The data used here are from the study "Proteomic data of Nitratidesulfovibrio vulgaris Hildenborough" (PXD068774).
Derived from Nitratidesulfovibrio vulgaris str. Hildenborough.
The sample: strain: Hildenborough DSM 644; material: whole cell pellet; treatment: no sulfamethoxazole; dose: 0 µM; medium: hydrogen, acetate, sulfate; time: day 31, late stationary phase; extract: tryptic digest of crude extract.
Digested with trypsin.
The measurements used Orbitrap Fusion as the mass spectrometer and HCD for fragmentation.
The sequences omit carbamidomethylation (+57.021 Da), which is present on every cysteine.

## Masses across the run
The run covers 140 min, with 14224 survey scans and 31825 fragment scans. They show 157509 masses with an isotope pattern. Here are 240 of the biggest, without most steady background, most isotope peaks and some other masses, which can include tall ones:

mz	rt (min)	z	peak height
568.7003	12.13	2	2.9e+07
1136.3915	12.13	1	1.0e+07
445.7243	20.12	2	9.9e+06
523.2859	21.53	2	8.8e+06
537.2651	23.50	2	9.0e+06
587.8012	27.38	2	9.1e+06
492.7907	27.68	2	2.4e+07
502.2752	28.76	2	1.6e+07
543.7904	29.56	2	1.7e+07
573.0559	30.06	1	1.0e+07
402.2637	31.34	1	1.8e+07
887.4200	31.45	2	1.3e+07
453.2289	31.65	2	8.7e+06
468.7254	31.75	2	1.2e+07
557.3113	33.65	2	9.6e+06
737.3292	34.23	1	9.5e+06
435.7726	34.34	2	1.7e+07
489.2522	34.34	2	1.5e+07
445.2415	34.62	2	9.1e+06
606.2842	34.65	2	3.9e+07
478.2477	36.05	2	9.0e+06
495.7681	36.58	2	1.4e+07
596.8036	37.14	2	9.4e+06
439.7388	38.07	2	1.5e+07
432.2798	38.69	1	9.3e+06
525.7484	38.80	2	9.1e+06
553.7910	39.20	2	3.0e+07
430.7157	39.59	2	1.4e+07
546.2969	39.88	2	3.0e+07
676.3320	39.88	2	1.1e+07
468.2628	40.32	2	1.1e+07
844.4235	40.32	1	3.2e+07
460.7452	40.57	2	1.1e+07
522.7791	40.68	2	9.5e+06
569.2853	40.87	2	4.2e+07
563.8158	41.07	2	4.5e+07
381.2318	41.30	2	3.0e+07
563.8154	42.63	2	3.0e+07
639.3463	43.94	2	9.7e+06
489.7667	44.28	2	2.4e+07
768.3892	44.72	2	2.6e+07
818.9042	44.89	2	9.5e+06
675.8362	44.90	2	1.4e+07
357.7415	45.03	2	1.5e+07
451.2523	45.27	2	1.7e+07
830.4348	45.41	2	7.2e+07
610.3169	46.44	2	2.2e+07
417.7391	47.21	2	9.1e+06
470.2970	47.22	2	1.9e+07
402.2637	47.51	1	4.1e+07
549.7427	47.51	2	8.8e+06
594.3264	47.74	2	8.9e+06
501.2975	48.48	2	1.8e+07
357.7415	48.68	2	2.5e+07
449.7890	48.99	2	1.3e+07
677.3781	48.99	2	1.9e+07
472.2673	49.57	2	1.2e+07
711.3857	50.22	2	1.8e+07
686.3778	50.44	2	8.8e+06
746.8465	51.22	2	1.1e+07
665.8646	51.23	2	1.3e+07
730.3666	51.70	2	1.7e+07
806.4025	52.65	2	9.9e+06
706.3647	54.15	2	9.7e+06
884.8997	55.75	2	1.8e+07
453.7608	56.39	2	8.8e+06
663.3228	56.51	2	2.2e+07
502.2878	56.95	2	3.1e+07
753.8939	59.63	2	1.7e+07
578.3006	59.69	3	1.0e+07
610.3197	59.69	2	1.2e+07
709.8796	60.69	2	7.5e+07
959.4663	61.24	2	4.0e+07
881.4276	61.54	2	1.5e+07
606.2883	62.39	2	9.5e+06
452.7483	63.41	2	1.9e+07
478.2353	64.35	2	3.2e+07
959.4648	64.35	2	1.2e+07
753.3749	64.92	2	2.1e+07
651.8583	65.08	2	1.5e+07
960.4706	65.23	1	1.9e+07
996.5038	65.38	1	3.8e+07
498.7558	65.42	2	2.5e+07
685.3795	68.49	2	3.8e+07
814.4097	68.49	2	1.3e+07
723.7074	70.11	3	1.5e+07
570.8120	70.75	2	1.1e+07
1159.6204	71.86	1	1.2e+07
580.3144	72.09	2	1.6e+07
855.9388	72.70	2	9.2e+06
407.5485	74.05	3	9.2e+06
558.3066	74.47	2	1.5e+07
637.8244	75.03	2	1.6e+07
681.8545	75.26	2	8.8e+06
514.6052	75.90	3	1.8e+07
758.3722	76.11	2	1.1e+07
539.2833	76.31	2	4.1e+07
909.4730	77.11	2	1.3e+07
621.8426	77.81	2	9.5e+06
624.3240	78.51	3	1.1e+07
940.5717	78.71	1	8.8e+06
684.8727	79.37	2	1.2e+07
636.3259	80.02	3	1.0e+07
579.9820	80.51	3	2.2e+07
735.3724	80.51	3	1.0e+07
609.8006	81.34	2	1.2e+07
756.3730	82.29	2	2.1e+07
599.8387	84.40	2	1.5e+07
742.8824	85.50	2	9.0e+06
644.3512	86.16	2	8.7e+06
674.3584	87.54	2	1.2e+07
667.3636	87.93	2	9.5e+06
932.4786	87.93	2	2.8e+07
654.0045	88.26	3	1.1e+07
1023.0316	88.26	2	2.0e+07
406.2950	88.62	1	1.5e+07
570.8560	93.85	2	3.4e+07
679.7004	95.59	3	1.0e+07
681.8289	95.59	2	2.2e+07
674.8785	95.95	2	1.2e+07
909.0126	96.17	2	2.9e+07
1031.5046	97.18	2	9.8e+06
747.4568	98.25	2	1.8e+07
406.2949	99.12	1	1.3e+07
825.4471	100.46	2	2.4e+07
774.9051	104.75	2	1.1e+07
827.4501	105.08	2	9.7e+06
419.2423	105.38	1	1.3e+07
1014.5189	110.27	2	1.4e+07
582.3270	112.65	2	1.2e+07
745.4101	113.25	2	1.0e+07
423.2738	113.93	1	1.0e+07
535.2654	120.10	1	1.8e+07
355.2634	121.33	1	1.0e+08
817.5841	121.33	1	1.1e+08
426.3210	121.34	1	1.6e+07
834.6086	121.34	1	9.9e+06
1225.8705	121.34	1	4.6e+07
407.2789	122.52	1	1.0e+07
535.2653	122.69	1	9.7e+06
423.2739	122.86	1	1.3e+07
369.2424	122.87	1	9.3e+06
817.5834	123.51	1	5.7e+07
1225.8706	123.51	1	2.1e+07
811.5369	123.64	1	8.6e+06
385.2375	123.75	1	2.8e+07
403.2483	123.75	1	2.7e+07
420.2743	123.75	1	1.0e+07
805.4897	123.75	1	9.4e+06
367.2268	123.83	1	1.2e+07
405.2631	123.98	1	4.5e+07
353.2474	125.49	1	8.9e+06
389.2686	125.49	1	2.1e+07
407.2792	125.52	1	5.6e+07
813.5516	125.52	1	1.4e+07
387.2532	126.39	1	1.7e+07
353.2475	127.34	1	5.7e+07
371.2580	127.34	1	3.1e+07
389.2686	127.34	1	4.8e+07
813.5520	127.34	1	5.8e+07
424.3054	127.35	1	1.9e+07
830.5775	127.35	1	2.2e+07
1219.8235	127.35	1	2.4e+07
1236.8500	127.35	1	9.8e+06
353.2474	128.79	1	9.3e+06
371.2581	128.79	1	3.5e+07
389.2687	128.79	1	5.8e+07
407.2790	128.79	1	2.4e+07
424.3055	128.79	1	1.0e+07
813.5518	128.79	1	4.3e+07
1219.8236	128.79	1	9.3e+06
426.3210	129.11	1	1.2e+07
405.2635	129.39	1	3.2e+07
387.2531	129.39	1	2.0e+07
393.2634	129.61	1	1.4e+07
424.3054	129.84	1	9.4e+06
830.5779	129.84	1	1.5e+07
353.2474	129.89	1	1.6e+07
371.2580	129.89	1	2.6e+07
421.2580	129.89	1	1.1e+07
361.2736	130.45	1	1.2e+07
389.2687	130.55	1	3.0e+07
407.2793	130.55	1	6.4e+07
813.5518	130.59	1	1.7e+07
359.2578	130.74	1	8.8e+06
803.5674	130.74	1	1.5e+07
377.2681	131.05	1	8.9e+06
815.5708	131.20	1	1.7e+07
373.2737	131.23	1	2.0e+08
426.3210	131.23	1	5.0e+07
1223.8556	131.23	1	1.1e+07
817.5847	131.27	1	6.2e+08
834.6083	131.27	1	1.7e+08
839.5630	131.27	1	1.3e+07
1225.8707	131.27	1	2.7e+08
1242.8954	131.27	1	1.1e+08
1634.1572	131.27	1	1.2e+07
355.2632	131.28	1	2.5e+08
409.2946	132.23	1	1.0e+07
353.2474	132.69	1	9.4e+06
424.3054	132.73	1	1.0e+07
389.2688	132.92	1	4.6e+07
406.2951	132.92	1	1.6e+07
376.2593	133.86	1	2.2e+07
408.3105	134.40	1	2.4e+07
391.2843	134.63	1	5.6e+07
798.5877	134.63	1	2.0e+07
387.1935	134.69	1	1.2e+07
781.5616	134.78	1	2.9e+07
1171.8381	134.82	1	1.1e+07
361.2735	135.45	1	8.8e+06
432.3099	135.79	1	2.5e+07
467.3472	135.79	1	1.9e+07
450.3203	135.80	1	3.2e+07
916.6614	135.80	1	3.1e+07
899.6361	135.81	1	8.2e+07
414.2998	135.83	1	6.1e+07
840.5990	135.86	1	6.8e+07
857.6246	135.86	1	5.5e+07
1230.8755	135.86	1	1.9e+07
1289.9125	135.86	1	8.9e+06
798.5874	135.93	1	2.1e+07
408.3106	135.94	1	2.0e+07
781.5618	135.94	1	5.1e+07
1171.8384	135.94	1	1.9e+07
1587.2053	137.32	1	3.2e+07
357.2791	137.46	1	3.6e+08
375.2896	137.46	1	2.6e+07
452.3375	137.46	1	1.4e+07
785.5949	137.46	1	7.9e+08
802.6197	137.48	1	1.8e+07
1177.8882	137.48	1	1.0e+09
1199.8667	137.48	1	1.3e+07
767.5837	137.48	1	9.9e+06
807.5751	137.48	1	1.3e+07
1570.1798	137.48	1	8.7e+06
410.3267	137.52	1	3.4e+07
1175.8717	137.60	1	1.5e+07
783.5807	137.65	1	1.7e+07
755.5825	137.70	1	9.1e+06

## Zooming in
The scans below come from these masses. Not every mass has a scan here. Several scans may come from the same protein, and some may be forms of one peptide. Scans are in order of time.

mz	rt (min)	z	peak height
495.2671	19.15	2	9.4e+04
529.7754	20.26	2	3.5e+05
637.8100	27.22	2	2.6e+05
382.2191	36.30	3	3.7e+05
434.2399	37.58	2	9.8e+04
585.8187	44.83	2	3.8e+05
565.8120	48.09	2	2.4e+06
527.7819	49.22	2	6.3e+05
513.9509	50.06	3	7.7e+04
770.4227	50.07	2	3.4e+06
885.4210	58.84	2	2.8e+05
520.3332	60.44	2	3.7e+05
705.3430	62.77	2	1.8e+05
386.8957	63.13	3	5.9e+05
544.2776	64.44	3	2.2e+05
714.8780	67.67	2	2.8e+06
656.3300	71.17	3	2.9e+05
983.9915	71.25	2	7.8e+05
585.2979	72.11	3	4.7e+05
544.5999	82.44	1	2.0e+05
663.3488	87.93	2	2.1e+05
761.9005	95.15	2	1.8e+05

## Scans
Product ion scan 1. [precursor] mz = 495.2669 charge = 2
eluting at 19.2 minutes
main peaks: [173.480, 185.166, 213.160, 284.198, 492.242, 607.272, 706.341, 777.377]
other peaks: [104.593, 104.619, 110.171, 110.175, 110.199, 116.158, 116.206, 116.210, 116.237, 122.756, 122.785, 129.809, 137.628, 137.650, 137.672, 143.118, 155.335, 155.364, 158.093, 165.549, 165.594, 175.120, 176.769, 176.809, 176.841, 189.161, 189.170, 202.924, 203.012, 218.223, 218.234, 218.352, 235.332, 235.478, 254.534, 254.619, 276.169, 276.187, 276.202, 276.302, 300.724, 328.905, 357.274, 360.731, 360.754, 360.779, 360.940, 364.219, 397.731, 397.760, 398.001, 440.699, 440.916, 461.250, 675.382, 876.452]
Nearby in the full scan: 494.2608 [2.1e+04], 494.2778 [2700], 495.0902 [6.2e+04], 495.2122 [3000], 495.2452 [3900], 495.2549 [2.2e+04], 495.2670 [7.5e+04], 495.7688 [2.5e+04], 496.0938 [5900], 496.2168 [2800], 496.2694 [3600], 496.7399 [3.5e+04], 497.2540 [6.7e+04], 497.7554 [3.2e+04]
Peak assignments:
777.377: y7
185.166: a2
607.272: y5
492.242: y4
213.160: b2
706.341: y6
284.198: b3
276.169: y2
876.452: y8
158.093: y1-NH3
175.120: y1
Putative peptide: IVAVN[+0.9840]SETR
Confidence in the match: 99%
From: Small ribosomal subunit protein bS16 (rpsP, P62229)

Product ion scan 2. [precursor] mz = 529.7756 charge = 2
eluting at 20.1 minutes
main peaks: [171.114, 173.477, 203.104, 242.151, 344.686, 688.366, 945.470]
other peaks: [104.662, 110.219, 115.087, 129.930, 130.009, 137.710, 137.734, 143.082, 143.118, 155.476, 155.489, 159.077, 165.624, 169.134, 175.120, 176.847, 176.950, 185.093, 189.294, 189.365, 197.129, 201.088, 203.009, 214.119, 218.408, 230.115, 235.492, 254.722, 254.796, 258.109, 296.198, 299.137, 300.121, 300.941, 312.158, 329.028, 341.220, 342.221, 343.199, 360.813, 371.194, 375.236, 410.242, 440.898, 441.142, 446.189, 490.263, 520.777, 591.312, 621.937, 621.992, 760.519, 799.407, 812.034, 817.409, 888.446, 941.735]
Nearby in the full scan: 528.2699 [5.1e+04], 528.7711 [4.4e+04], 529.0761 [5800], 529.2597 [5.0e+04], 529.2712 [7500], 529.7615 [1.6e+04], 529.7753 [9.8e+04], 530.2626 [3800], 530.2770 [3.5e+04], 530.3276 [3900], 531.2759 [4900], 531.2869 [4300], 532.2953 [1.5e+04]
Peak assignments:
688.366: y6
945.470: y9
171.114: b2
242.151: b3
344.686: y6 2+
817.409: y7
375.236: y3
888.446: y8
591.312: y5
371.194: b4
490.263: y4
201.088: int. AE
175.120: y1
258.109: int. GAE
343.199: a4
143.118: a2
520.777: precursor-H2O 2+
Putative peptide: LGAEPTDTVR
Confidence in the match: 99%
From: Small ribosomal subunit protein bS16 (rpsP, P62229)

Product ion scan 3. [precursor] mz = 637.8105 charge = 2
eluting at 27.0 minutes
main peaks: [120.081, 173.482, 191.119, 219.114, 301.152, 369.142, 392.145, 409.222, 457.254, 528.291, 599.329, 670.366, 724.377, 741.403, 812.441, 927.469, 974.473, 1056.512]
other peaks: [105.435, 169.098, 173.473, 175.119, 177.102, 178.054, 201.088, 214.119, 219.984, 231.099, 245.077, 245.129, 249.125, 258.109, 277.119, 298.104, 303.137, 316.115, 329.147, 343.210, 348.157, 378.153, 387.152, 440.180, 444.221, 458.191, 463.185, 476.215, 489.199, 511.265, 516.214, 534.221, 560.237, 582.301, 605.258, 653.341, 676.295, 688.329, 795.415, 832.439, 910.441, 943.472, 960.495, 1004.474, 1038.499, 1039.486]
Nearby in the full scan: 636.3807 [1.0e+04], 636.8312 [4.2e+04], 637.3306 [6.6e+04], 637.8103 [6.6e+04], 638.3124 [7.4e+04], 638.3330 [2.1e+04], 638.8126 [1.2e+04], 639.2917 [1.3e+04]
Peak assignments:
670.366: y7
741.403: y8
191.119: a2
599.329: y6
927.469: y10
812.441: y9
120.081: imm F
219.114: b2
528.291: y5
1056.512: y11
301.152: y3
457.254: y4
724.377: y8-NH3
974.473: b10
392.145: int. FED
653.341: y7-NH3
258.109: int. DAA
605.258: b6
1039.486: y11-NH3
582.301: y6-NH3
169.098: int. PA
534.221: b5
910.441: y10-NH3
795.415: y9-NH3
298.104: int. EDA-H2O
463.185: b4
277.119: int. FE
511.265: y5-NH3
245.077: int. ED
329.147: int. DAAA
1038.499: y11-H2O
316.115: int. EDA
516.214: b5-H2O
348.157: b3
249.125: int. FE-CO
214.119: int. AAA
387.152: int. EDAA
676.295: b7
Putative peptide: AFEDAAAAARPAN
Confidence in the match: 99%
From: Ribulose-phosphate 3-epimerase (rpe, Q728S2)

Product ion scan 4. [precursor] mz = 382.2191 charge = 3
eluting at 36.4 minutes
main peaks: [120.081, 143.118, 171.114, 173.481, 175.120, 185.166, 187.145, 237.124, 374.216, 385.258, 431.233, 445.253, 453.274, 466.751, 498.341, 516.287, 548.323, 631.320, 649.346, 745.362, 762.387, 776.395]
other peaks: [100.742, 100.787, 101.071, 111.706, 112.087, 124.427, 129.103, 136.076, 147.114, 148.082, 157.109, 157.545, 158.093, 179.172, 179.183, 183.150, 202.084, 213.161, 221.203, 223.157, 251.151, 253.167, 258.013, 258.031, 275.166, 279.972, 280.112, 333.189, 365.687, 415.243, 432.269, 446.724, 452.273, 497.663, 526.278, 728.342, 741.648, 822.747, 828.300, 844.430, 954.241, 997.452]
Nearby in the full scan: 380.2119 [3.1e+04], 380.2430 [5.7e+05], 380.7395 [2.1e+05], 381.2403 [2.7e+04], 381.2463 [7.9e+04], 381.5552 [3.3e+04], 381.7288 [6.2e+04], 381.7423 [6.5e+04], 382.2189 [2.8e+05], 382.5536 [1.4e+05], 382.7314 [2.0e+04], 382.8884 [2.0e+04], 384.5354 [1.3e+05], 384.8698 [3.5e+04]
Relative to scan 1, this peptide measures about 155.12 Da heavier. The peaks in common include scan 1's b2 and y1. Shifted by that mass: scan 1's y5 to 762.387 (y6 here).
Peak assignments:
185.166: a2
466.751: y8 2+
175.120: y1
516.287: y9 2+
745.362: y6-NH3
631.320: y5-NH3
431.233: y7 2+
762.387: y6
415.243: y3-NH3
213.161: b2
112.087: imm R-NH3
432.269: y3
844.430: y7-NH3
157.109: y1-H2O
158.093: y1-NH3
Putative peptide: IVAVNSETRR
Confidence in the match: 98%
From: Small ribosomal subunit protein bS16 (rpsP, P62229)

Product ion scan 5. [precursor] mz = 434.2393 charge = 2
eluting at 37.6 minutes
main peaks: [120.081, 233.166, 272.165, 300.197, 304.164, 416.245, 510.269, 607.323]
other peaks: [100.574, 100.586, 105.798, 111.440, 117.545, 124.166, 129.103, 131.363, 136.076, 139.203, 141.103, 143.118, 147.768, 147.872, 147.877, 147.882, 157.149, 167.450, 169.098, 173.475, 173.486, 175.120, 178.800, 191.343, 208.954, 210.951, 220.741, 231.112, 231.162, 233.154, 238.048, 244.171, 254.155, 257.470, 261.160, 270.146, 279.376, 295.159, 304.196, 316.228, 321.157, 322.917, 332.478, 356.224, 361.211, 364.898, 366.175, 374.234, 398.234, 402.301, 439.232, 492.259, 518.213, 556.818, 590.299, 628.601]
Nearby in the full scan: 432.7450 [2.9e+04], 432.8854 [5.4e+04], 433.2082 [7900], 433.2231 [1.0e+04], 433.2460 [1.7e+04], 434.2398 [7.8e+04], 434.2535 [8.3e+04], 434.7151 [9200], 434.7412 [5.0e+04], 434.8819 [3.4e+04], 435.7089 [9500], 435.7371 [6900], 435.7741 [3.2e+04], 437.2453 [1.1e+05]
Peak assignments:
607.323: y5
120.081: imm F
510.269: y4
233.166: a2
304.164: y5 2+
439.232: y3
175.120: y1
141.103: int. PA-CO
169.098: int. PA
136.076: imm Y
295.159: y5-H2O 2+
321.157: y2-NH3
270.146: int. PAT
261.160: b2
590.299: y5-NH3
492.259: y4-H2O
Putative peptide: FLPATYR
Confidence in the match: 90%
From: Ribulose-phosphate 3-epimerase (rpe, Q728S2)

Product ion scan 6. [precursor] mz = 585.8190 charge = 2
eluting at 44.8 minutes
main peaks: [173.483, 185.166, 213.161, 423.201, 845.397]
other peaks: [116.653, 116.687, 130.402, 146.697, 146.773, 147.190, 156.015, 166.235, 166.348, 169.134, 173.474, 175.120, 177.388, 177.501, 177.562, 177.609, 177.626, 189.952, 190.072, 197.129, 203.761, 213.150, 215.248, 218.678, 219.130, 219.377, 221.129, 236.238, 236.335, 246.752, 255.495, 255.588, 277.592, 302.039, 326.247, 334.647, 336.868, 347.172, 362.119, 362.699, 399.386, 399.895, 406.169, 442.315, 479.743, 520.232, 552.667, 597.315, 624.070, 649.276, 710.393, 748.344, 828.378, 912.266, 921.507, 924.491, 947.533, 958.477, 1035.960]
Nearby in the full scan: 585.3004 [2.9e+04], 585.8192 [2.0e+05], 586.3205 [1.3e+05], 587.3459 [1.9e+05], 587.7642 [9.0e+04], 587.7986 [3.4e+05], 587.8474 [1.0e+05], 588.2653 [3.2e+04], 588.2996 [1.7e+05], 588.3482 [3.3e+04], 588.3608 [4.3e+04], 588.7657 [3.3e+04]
Peak assignments:
845.397: y7
213.161: b2
423.201: y7 2+
185.166: a2
649.276: y5
748.344: y6
958.477: y8
520.232: y4
169.134: int. PV-CO
479.743: y8 2+
197.129: int. PV
828.378: y7-NH3
175.120: y1
326.247: b3
Putative peptide: LVIPVECGQR
Confidence in the match: 99%
From: UvrABC system protein B (uvrB, Q72BN0)

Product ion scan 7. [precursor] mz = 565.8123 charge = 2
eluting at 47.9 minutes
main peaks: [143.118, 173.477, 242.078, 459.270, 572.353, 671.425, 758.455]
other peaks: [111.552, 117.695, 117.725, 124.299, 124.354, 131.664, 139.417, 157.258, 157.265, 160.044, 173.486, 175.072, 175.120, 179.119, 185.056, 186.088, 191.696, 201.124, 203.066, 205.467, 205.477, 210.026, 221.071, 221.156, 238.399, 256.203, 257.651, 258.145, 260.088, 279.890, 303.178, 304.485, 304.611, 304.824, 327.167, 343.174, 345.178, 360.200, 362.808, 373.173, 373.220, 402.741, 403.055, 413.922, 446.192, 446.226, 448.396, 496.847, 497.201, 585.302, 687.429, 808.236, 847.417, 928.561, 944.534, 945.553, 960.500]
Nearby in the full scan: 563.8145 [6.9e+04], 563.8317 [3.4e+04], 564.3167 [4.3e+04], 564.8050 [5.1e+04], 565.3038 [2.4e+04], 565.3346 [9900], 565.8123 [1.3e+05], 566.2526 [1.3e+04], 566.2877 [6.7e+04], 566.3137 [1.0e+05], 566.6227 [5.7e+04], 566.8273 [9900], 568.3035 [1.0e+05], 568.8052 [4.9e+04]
Peak assignments: nothing assigned
Putative peptide: no peptide assigned

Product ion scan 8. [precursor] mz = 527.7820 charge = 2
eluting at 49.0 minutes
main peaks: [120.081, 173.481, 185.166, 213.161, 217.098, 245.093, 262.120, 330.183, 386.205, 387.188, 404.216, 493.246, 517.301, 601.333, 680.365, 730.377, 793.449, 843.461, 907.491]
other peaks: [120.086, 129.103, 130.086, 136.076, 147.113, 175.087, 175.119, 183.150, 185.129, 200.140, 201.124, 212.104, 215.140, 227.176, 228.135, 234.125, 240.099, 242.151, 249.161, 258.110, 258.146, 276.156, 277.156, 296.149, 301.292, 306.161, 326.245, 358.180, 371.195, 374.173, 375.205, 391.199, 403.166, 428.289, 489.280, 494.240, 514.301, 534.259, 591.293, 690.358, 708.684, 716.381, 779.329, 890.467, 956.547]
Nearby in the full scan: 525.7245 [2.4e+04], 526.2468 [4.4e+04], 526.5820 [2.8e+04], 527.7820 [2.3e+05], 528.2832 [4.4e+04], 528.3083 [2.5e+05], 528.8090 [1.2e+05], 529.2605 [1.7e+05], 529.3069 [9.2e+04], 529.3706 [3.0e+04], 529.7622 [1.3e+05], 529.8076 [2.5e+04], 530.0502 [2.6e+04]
Peak assignments:
120.081: imm F
262.120: b2
680.365: y5
793.449: y6
517.301: y4
387.188: y3-NH3
245.093: b2-NH3
404.216: y3
907.491: y7
386.205: y3-H2O
234.125: a2
276.156: y2
277.156: int. IY
136.076: imm Y
249.161: int. IY-CO
890.467: y7-NH3
200.140: int. NI-CO
258.146: y2-H2O
375.205: b3
129.103: y1-H2O
258.110: int. QE
147.113: y1
391.199: int. NIY
242.151: int. IQ
534.259: int. YIQE
130.086: y1-NH3
371.195: int. IQE
358.180: b3-NH3
240.099: int. QE-H2O
228.135: int. NI
Putative peptide: FNIYIQEK
Confidence in the match: 99%
From: CRISPR-associated protein, TM1801 family (DVUA0132, Q72WF7)
Another precursor seems to contribute: VLLESPIER (2+), giving y1 175.119, b2 213.161, b3 326.245, y4 514.301, y5 601.333, y6 730.377, y7 843.461, y8 956.547

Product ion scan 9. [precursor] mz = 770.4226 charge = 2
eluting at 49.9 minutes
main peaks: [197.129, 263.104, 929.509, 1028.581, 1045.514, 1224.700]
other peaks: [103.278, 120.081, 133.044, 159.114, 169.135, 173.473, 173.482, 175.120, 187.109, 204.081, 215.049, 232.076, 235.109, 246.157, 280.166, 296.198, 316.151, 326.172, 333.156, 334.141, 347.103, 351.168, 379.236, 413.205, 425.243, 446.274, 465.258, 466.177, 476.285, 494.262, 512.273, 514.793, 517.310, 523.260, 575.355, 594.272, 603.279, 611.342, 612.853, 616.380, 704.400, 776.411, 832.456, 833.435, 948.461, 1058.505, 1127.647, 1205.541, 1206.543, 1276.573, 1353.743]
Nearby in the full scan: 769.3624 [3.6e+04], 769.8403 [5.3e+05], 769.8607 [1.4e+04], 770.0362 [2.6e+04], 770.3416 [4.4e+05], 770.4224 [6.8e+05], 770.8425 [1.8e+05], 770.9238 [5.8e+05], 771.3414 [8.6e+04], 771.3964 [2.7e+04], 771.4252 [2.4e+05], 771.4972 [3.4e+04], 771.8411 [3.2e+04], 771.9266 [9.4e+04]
Peak assignments:
929.509: y8
1224.700: y11
197.129: int. PV
1028.581: y9
159.114: a2
296.198: int. PVV
465.258: y8 2+
187.109: b2
169.135: int. PV-CO
612.853: y11 2+
512.273: b5
1127.647: y10
316.151: b3
514.793: y9 2+
611.342: b6
175.120: y1
413.205: b4
832.456: y7
575.355: y5
1353.743: y12
326.172: int. VEP
494.262: b5-H2O
704.400: y6
476.285: y4
425.243: int. VEPV
Putative peptide: SVEPVVPQEVSITR
Confidence in the match: 99%
From: CRISPR-associated protein, TM1801 family (DVUA0132, Q72WF7)

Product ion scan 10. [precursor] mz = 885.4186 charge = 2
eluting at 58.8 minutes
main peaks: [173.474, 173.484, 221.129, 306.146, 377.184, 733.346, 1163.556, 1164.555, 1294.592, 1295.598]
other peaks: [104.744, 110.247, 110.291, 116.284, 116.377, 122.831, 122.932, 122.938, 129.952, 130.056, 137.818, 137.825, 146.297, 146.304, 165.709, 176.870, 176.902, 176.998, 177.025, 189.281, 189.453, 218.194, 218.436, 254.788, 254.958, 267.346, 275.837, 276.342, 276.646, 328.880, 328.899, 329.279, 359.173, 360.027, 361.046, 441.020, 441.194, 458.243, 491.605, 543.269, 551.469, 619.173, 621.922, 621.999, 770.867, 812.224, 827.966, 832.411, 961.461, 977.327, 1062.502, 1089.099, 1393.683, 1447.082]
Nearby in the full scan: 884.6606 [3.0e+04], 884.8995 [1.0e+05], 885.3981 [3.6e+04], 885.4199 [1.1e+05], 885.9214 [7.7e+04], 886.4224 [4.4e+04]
Peak assignments:
1295.598: y11 iso1
1294.592: y11
306.146: b3
1164.555: y10 iso1
221.129: a2
1163.556: y10
377.184: b4
733.346: y6
1062.502: y9
961.461: y8
1393.683: y12
832.411: y7
359.173: b4-H2O
458.243: b5-H2O
Putative peptide: TFGAVMTTEVNCGQVR
Confidence in the match: 99%
From: CRISPR-associated protein, TM1801 family (DVUA0132, Q72WF7)

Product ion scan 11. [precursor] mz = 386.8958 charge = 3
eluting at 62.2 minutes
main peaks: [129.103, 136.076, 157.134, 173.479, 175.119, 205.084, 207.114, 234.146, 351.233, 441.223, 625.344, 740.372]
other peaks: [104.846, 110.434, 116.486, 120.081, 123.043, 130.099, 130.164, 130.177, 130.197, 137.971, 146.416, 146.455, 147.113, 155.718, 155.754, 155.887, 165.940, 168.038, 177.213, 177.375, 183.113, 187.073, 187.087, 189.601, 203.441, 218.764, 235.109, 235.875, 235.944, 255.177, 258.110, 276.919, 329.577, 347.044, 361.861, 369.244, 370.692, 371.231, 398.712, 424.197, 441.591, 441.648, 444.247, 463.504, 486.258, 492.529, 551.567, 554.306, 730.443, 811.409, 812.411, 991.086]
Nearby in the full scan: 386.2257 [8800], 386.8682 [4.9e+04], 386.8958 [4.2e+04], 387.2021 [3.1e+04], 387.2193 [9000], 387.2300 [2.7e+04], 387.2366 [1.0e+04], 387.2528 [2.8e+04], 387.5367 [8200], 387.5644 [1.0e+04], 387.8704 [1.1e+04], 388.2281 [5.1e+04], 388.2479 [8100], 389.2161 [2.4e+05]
Peak assignments: nothing assigned
Putative peptide: no peptide assigned
A peptide near this m/z would explain some peaks: AYLADALHER (3+), giving y1 175.119, b2 235.109, y3 441.223, y4 554.306, y5 625.344, y6 740.372, y7 811.409

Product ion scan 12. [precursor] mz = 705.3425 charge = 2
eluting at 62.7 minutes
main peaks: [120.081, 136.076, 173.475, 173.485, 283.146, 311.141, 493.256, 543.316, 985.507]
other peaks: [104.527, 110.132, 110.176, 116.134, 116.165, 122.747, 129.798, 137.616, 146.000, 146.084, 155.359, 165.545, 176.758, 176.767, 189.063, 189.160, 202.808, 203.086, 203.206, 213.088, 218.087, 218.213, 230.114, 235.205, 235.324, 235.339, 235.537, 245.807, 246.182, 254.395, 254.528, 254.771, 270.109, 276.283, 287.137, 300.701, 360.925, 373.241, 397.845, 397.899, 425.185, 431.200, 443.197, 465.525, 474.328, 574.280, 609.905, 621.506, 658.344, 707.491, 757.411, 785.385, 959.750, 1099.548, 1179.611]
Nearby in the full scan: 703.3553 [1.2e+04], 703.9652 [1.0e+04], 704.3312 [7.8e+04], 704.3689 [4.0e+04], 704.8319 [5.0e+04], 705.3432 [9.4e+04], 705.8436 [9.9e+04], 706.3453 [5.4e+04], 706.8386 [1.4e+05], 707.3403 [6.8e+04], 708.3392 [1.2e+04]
Peak assignments:
543.316: y5
985.507: y9
283.146: a2
120.081: imm F
311.141: b2
136.076: imm Y
493.256: y9 2+
1099.548: y10
443.197: int. PMVD
658.344: y6
213.088: int. DP
757.411: y7
246.182: y2
425.185: b3
Putative peptide: FYNPMVDPAEVK
Confidence in the match: 99%
From: Small ribosomal subunit protein bS16 (rpsP, P62229)

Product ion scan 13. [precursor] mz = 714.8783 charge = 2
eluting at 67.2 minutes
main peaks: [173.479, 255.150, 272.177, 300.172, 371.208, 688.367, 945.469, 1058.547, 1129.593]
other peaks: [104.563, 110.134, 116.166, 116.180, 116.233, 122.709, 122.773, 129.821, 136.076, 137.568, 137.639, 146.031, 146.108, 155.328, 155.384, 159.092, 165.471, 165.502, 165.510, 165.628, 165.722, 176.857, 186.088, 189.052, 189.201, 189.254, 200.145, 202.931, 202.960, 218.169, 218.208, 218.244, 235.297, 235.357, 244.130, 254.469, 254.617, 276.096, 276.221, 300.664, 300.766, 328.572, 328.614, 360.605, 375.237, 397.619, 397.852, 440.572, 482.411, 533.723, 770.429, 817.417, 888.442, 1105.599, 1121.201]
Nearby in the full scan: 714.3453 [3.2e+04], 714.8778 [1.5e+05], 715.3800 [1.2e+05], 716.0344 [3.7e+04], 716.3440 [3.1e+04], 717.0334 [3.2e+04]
Compared with scan 2, the neutral mass is about 370.21 Da heavier. Shared peaks include scan 2's y3, y6, y7, y8 and y9.
Peak assignments:
272.177: a2
945.469: y9
1129.593: y11
300.172: b2
688.367: y6
371.208: b3
1058.547: y10
888.442: y8
375.237: y3
159.092: imm W
817.417: y7
Putative peptide: WLALGAEPTDTVR
Confidence in the match: 99%
From: Small ribosomal subunit protein bS16 (rpsP, P62229)

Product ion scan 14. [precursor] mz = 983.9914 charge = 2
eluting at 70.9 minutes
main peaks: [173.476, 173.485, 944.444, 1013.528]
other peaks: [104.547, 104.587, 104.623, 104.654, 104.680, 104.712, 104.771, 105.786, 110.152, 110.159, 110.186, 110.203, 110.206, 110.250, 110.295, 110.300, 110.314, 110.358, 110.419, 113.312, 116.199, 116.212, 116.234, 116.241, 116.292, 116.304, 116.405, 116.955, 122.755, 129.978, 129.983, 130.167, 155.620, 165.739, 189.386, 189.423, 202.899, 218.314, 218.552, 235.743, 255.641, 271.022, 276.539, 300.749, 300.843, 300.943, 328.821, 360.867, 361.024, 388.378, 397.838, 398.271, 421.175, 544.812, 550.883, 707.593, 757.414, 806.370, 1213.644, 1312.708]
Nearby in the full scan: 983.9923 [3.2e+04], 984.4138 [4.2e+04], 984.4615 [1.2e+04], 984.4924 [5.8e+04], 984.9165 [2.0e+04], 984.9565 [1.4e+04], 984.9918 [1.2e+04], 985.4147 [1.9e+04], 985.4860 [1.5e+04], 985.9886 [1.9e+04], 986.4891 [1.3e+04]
Peak assignments:
1013.528: y10
1213.644: y12
757.414: y7
1312.708: y13
421.175: b4
Putative peptide: SFADYAVTVGQAPEGVEVK
Confidence in the match: 90%
From: CRISPR-associated protein, TM1801 family (DVUA0132, Q72WF7)

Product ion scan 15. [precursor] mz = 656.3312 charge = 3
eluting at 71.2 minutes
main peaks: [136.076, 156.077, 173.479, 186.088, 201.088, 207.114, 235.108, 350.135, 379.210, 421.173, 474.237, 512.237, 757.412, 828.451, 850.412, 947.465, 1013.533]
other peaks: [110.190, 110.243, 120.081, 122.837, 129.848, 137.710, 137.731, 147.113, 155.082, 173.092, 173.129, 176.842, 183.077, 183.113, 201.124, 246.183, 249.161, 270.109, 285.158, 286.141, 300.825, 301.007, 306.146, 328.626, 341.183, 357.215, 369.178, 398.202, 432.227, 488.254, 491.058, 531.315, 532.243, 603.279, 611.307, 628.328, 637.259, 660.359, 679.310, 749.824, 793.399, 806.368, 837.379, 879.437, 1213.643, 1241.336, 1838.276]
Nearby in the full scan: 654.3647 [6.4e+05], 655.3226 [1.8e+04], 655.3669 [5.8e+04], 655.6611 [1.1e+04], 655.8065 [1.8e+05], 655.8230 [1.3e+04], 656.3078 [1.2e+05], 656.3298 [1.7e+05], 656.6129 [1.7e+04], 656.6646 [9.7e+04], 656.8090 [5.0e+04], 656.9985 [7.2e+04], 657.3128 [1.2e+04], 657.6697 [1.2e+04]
Same neutral mass as scan 14, at another charge and at about the same time. Recurring here: that scan's b4, y7, y10 and y12.
Peak assignments:
757.412: y7
136.076: imm Y
207.114: a2
1013.533: y10
235.108: b2
828.451: y8
379.210: y7 2+
186.088: int. GQ
350.135: int. ADY
512.237: int. PEGVE
421.173: b4
531.315: y5
1213.643: y12
173.129: int. VT-CO
637.259: b6-H2O
201.124: int. VT
306.146: b3
357.215: y3-H2O
660.359: y6
120.081: imm F
611.307: int. PEGVEV
285.158: int. VGQ
837.379: b8-H2O
246.183: y2
147.113: y1
183.113: int. VT-H2O
286.141: int. EGV
Putative peptide: SFADYAVTVGQAPEGVEVK
Confidence in the match: 99%
From: CRISPR-associated protein, TM1801 family (DVUA0132, Q72WF7)

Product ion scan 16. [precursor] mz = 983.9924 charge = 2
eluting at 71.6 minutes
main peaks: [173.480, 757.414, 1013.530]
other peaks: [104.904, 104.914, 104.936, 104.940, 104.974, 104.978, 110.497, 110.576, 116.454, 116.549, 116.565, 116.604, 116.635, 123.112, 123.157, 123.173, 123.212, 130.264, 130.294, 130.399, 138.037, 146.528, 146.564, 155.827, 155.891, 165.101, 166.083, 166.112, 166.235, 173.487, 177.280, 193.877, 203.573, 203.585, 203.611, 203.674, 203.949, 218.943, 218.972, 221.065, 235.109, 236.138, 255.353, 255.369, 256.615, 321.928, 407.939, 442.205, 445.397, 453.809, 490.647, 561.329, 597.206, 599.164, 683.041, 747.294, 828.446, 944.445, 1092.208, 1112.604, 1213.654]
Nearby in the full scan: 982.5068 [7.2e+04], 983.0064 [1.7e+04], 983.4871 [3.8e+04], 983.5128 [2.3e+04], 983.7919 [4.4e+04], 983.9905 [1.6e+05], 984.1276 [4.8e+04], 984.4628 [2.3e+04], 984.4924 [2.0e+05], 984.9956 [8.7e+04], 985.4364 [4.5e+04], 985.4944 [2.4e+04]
The same neutral mass as scan 15, at another charge and at about the same time. The peaks in common include scan 15's b2, y7, y8, y10 and y12.
Peak assignments:
1013.530: y10
757.414: y7
1213.654: y12
235.109: b2
1112.604: y11
828.446: y8
Putative peptide: SFADYAVTVGQAPEGVEVK
Confidence in the match: 90%
From: CRISPR-associated protein, TM1801 family (DVUA0132, Q72WF7)

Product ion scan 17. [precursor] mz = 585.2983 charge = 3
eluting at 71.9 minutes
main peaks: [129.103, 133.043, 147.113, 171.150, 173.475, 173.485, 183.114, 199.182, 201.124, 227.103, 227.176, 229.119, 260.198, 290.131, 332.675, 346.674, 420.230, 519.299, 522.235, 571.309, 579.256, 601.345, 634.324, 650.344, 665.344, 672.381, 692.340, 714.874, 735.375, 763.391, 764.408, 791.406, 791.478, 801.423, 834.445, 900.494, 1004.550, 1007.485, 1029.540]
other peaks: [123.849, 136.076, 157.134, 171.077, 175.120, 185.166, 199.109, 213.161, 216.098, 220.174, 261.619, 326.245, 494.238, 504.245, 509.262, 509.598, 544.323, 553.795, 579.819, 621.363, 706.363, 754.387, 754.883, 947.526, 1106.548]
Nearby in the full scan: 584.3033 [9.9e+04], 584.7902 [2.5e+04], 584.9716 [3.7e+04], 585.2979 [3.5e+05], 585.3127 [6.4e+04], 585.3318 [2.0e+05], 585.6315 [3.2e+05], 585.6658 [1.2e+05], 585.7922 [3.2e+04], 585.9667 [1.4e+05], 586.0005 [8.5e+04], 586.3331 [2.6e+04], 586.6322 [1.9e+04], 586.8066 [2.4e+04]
Peak assignments:
763.391: y14 2+
735.375: y6
201.124: a2
229.119: b2
834.445: y7
519.299: y4
129.103: y1-H2O
1004.550: y9
147.113: y1
420.230: y3
522.235: int. PETGH
133.043: imm C(cam)
634.324: y5
260.198: y2
571.309: y10 2+
579.256: int. PETGHG
650.344: y12 2+
509.598: y14 3+ iso1
509.262: y14 3+
754.883: y14-NH3 2+
947.526: y8
754.387: y14-H2O 2+
Putative peptide: IDPETGHGLVTDVCLK
Confidence in the match: 99%
From: CRISPR-associated protein, TM1801 family (DVUA0132, Q72WF7)

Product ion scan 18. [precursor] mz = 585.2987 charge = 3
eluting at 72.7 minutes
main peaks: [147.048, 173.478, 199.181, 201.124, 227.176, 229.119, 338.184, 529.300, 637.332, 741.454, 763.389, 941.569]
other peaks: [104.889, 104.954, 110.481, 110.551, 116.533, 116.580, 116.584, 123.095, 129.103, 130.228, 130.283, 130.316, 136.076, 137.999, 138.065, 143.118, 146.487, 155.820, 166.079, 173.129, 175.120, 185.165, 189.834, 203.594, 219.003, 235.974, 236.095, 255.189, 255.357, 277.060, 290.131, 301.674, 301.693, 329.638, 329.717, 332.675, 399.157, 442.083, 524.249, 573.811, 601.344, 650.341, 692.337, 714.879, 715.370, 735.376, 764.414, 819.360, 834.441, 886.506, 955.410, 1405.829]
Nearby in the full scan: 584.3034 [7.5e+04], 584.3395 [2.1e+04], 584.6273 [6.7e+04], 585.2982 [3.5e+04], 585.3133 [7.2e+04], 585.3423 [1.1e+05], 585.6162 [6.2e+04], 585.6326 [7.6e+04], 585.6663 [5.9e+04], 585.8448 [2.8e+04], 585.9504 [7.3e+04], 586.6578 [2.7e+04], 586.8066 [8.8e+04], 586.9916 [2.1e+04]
Same precursor as scan 17. The peaks in common include scan 17's b2, y6, y7, y12 2+ and y14 2+.
Peak assignments:
201.124: a2
763.389: y14 2+
229.119: b2
834.441: y7
735.376: y6
650.341: y12 2+
129.103: y1-H2O
Putative peptide: IDPETGHGLVTDVCLK
Confidence in the match: 90%
From: CRISPR-associated protein, TM1801 family (DVUA0132, Q72WF7)

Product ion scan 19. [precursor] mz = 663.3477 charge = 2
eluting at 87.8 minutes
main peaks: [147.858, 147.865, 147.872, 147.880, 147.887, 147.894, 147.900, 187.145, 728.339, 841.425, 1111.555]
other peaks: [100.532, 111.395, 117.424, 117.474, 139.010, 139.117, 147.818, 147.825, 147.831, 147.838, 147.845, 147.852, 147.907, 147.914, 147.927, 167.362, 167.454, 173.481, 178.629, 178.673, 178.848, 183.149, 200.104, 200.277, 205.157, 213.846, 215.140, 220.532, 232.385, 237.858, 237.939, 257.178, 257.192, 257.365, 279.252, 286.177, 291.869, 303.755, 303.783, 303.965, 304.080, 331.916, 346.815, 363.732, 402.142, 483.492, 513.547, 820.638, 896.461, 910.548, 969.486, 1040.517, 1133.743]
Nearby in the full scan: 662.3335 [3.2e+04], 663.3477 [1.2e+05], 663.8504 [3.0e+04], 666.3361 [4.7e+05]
Peak assignments:
1111.555: y9
187.145: a2
841.425: y6
728.339: y5
1040.517: y8
215.140: b2
286.177: b3
969.486: y7
Putative peptide: TLAAQLYNEFR
Confidence in the match: 99%
From: UvrABC system protein B (uvrB, Q72BN0)

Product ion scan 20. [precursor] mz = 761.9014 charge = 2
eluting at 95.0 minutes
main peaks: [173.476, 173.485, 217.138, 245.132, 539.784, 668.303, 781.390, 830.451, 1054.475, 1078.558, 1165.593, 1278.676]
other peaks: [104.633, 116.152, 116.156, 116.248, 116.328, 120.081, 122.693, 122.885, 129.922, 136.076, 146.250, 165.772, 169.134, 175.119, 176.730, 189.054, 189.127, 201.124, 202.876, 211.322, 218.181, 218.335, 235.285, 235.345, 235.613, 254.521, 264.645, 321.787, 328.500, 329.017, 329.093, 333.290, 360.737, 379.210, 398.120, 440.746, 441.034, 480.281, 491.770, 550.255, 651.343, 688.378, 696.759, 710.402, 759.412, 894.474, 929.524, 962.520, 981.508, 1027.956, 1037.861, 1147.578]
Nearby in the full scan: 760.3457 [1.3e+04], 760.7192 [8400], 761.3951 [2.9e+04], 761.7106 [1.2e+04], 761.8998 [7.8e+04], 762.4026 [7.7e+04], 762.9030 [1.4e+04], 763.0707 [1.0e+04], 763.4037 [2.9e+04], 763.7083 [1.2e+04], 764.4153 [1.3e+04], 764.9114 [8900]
Peak assignments:
1078.558: y10
217.138: a2
1165.593: y11
245.132: b2
1278.676: y12
668.303: y6
539.784: y10 2+
781.390: y7
379.210: y3
894.474: y8
981.508: y9
1147.578: y11-H2O
175.119: y1
201.124: int. LS
120.081: imm F
Putative peptide: MILSPSLLSSDFGR
Confidence in the match: 99%
From: Ribulose-phosphate 3-epimerase (rpe, Q728S2)

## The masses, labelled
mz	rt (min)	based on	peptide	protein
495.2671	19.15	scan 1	IVAVN[+0.9840]SETR	rpsP
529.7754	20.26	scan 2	LGAEPTDTVR	rpsP
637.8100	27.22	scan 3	AFEDAAAAARPAN	rpe
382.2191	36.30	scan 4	IVAVNSETRR	rpsP
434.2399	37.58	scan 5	FLPATYR	rpe
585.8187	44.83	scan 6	LVIPVECGQR	uvrB
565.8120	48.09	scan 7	not assigned	-
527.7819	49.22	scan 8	FNIYIQEK	CRISPR-associated protein, TM1801 family (Q72WF7)
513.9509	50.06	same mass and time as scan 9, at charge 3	SVEPVVPQEVSITR	CRISPR-associated protein, TM1801 family (Q72WF7)
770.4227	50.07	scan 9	SVEPVVPQEVSITR	CRISPR-associated protein, TM1801 family (Q72WF7)
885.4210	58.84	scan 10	TFGAVMTTEVNCGQVR	CRISPR-associated protein, TM1801 family (Q72WF7)
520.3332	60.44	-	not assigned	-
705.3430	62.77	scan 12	FYNPMVDPAEVK	rpsP
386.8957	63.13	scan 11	not assigned	-
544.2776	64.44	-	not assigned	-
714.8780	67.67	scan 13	WLALGAEPTDTVR	rpsP
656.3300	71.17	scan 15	SFADYAVTVGQAPEGVEVK	CRISPR-associated protein, TM1801 family (Q72WF7)
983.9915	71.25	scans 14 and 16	SFADYAVTVGQAPEGVEVK	CRISPR-associated protein, TM1801 family (Q72WF7)
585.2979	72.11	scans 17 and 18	IDPETGHGLVTDVCLK	CRISPR-associated protein, TM1801 family (Q72WF7)
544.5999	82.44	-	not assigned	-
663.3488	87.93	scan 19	TLAAQLYNEFR	uvrB
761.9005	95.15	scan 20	MILSPSLLSSDFGR	rpe

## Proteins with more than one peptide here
- Scans 1, 2, 4, 12 and 13: 5 peptides of Small ribosomal subunit protein bS16 (rpsP, P62229). These scans cover residues 20-29, 39-50 and 59-71 of its 79 residues.
- Scans 3, 5 and 20: 3 peptides of Ribulose-phosphate 3-epimerase (rpe, Q728S2). These scans cover residues 1-14, 146-152 and 210-222 of its 222 residues.
- Scans 6 and 19: 2 peptides of UvrABC system protein B (uvrB, Q72BN0). These scans cover residues 69-79 and 158-167 of its 677 residues.
- Scans 8, 9, 10, 14, 15, 16, 17 and 18: 5 peptides of CRISPR-associated protein, TM1801 family (DVUA0132, Q72WF7). These scans cover residues 33-48, 65-72, 118-133, 143-156 and 269-287 of its 290 residues.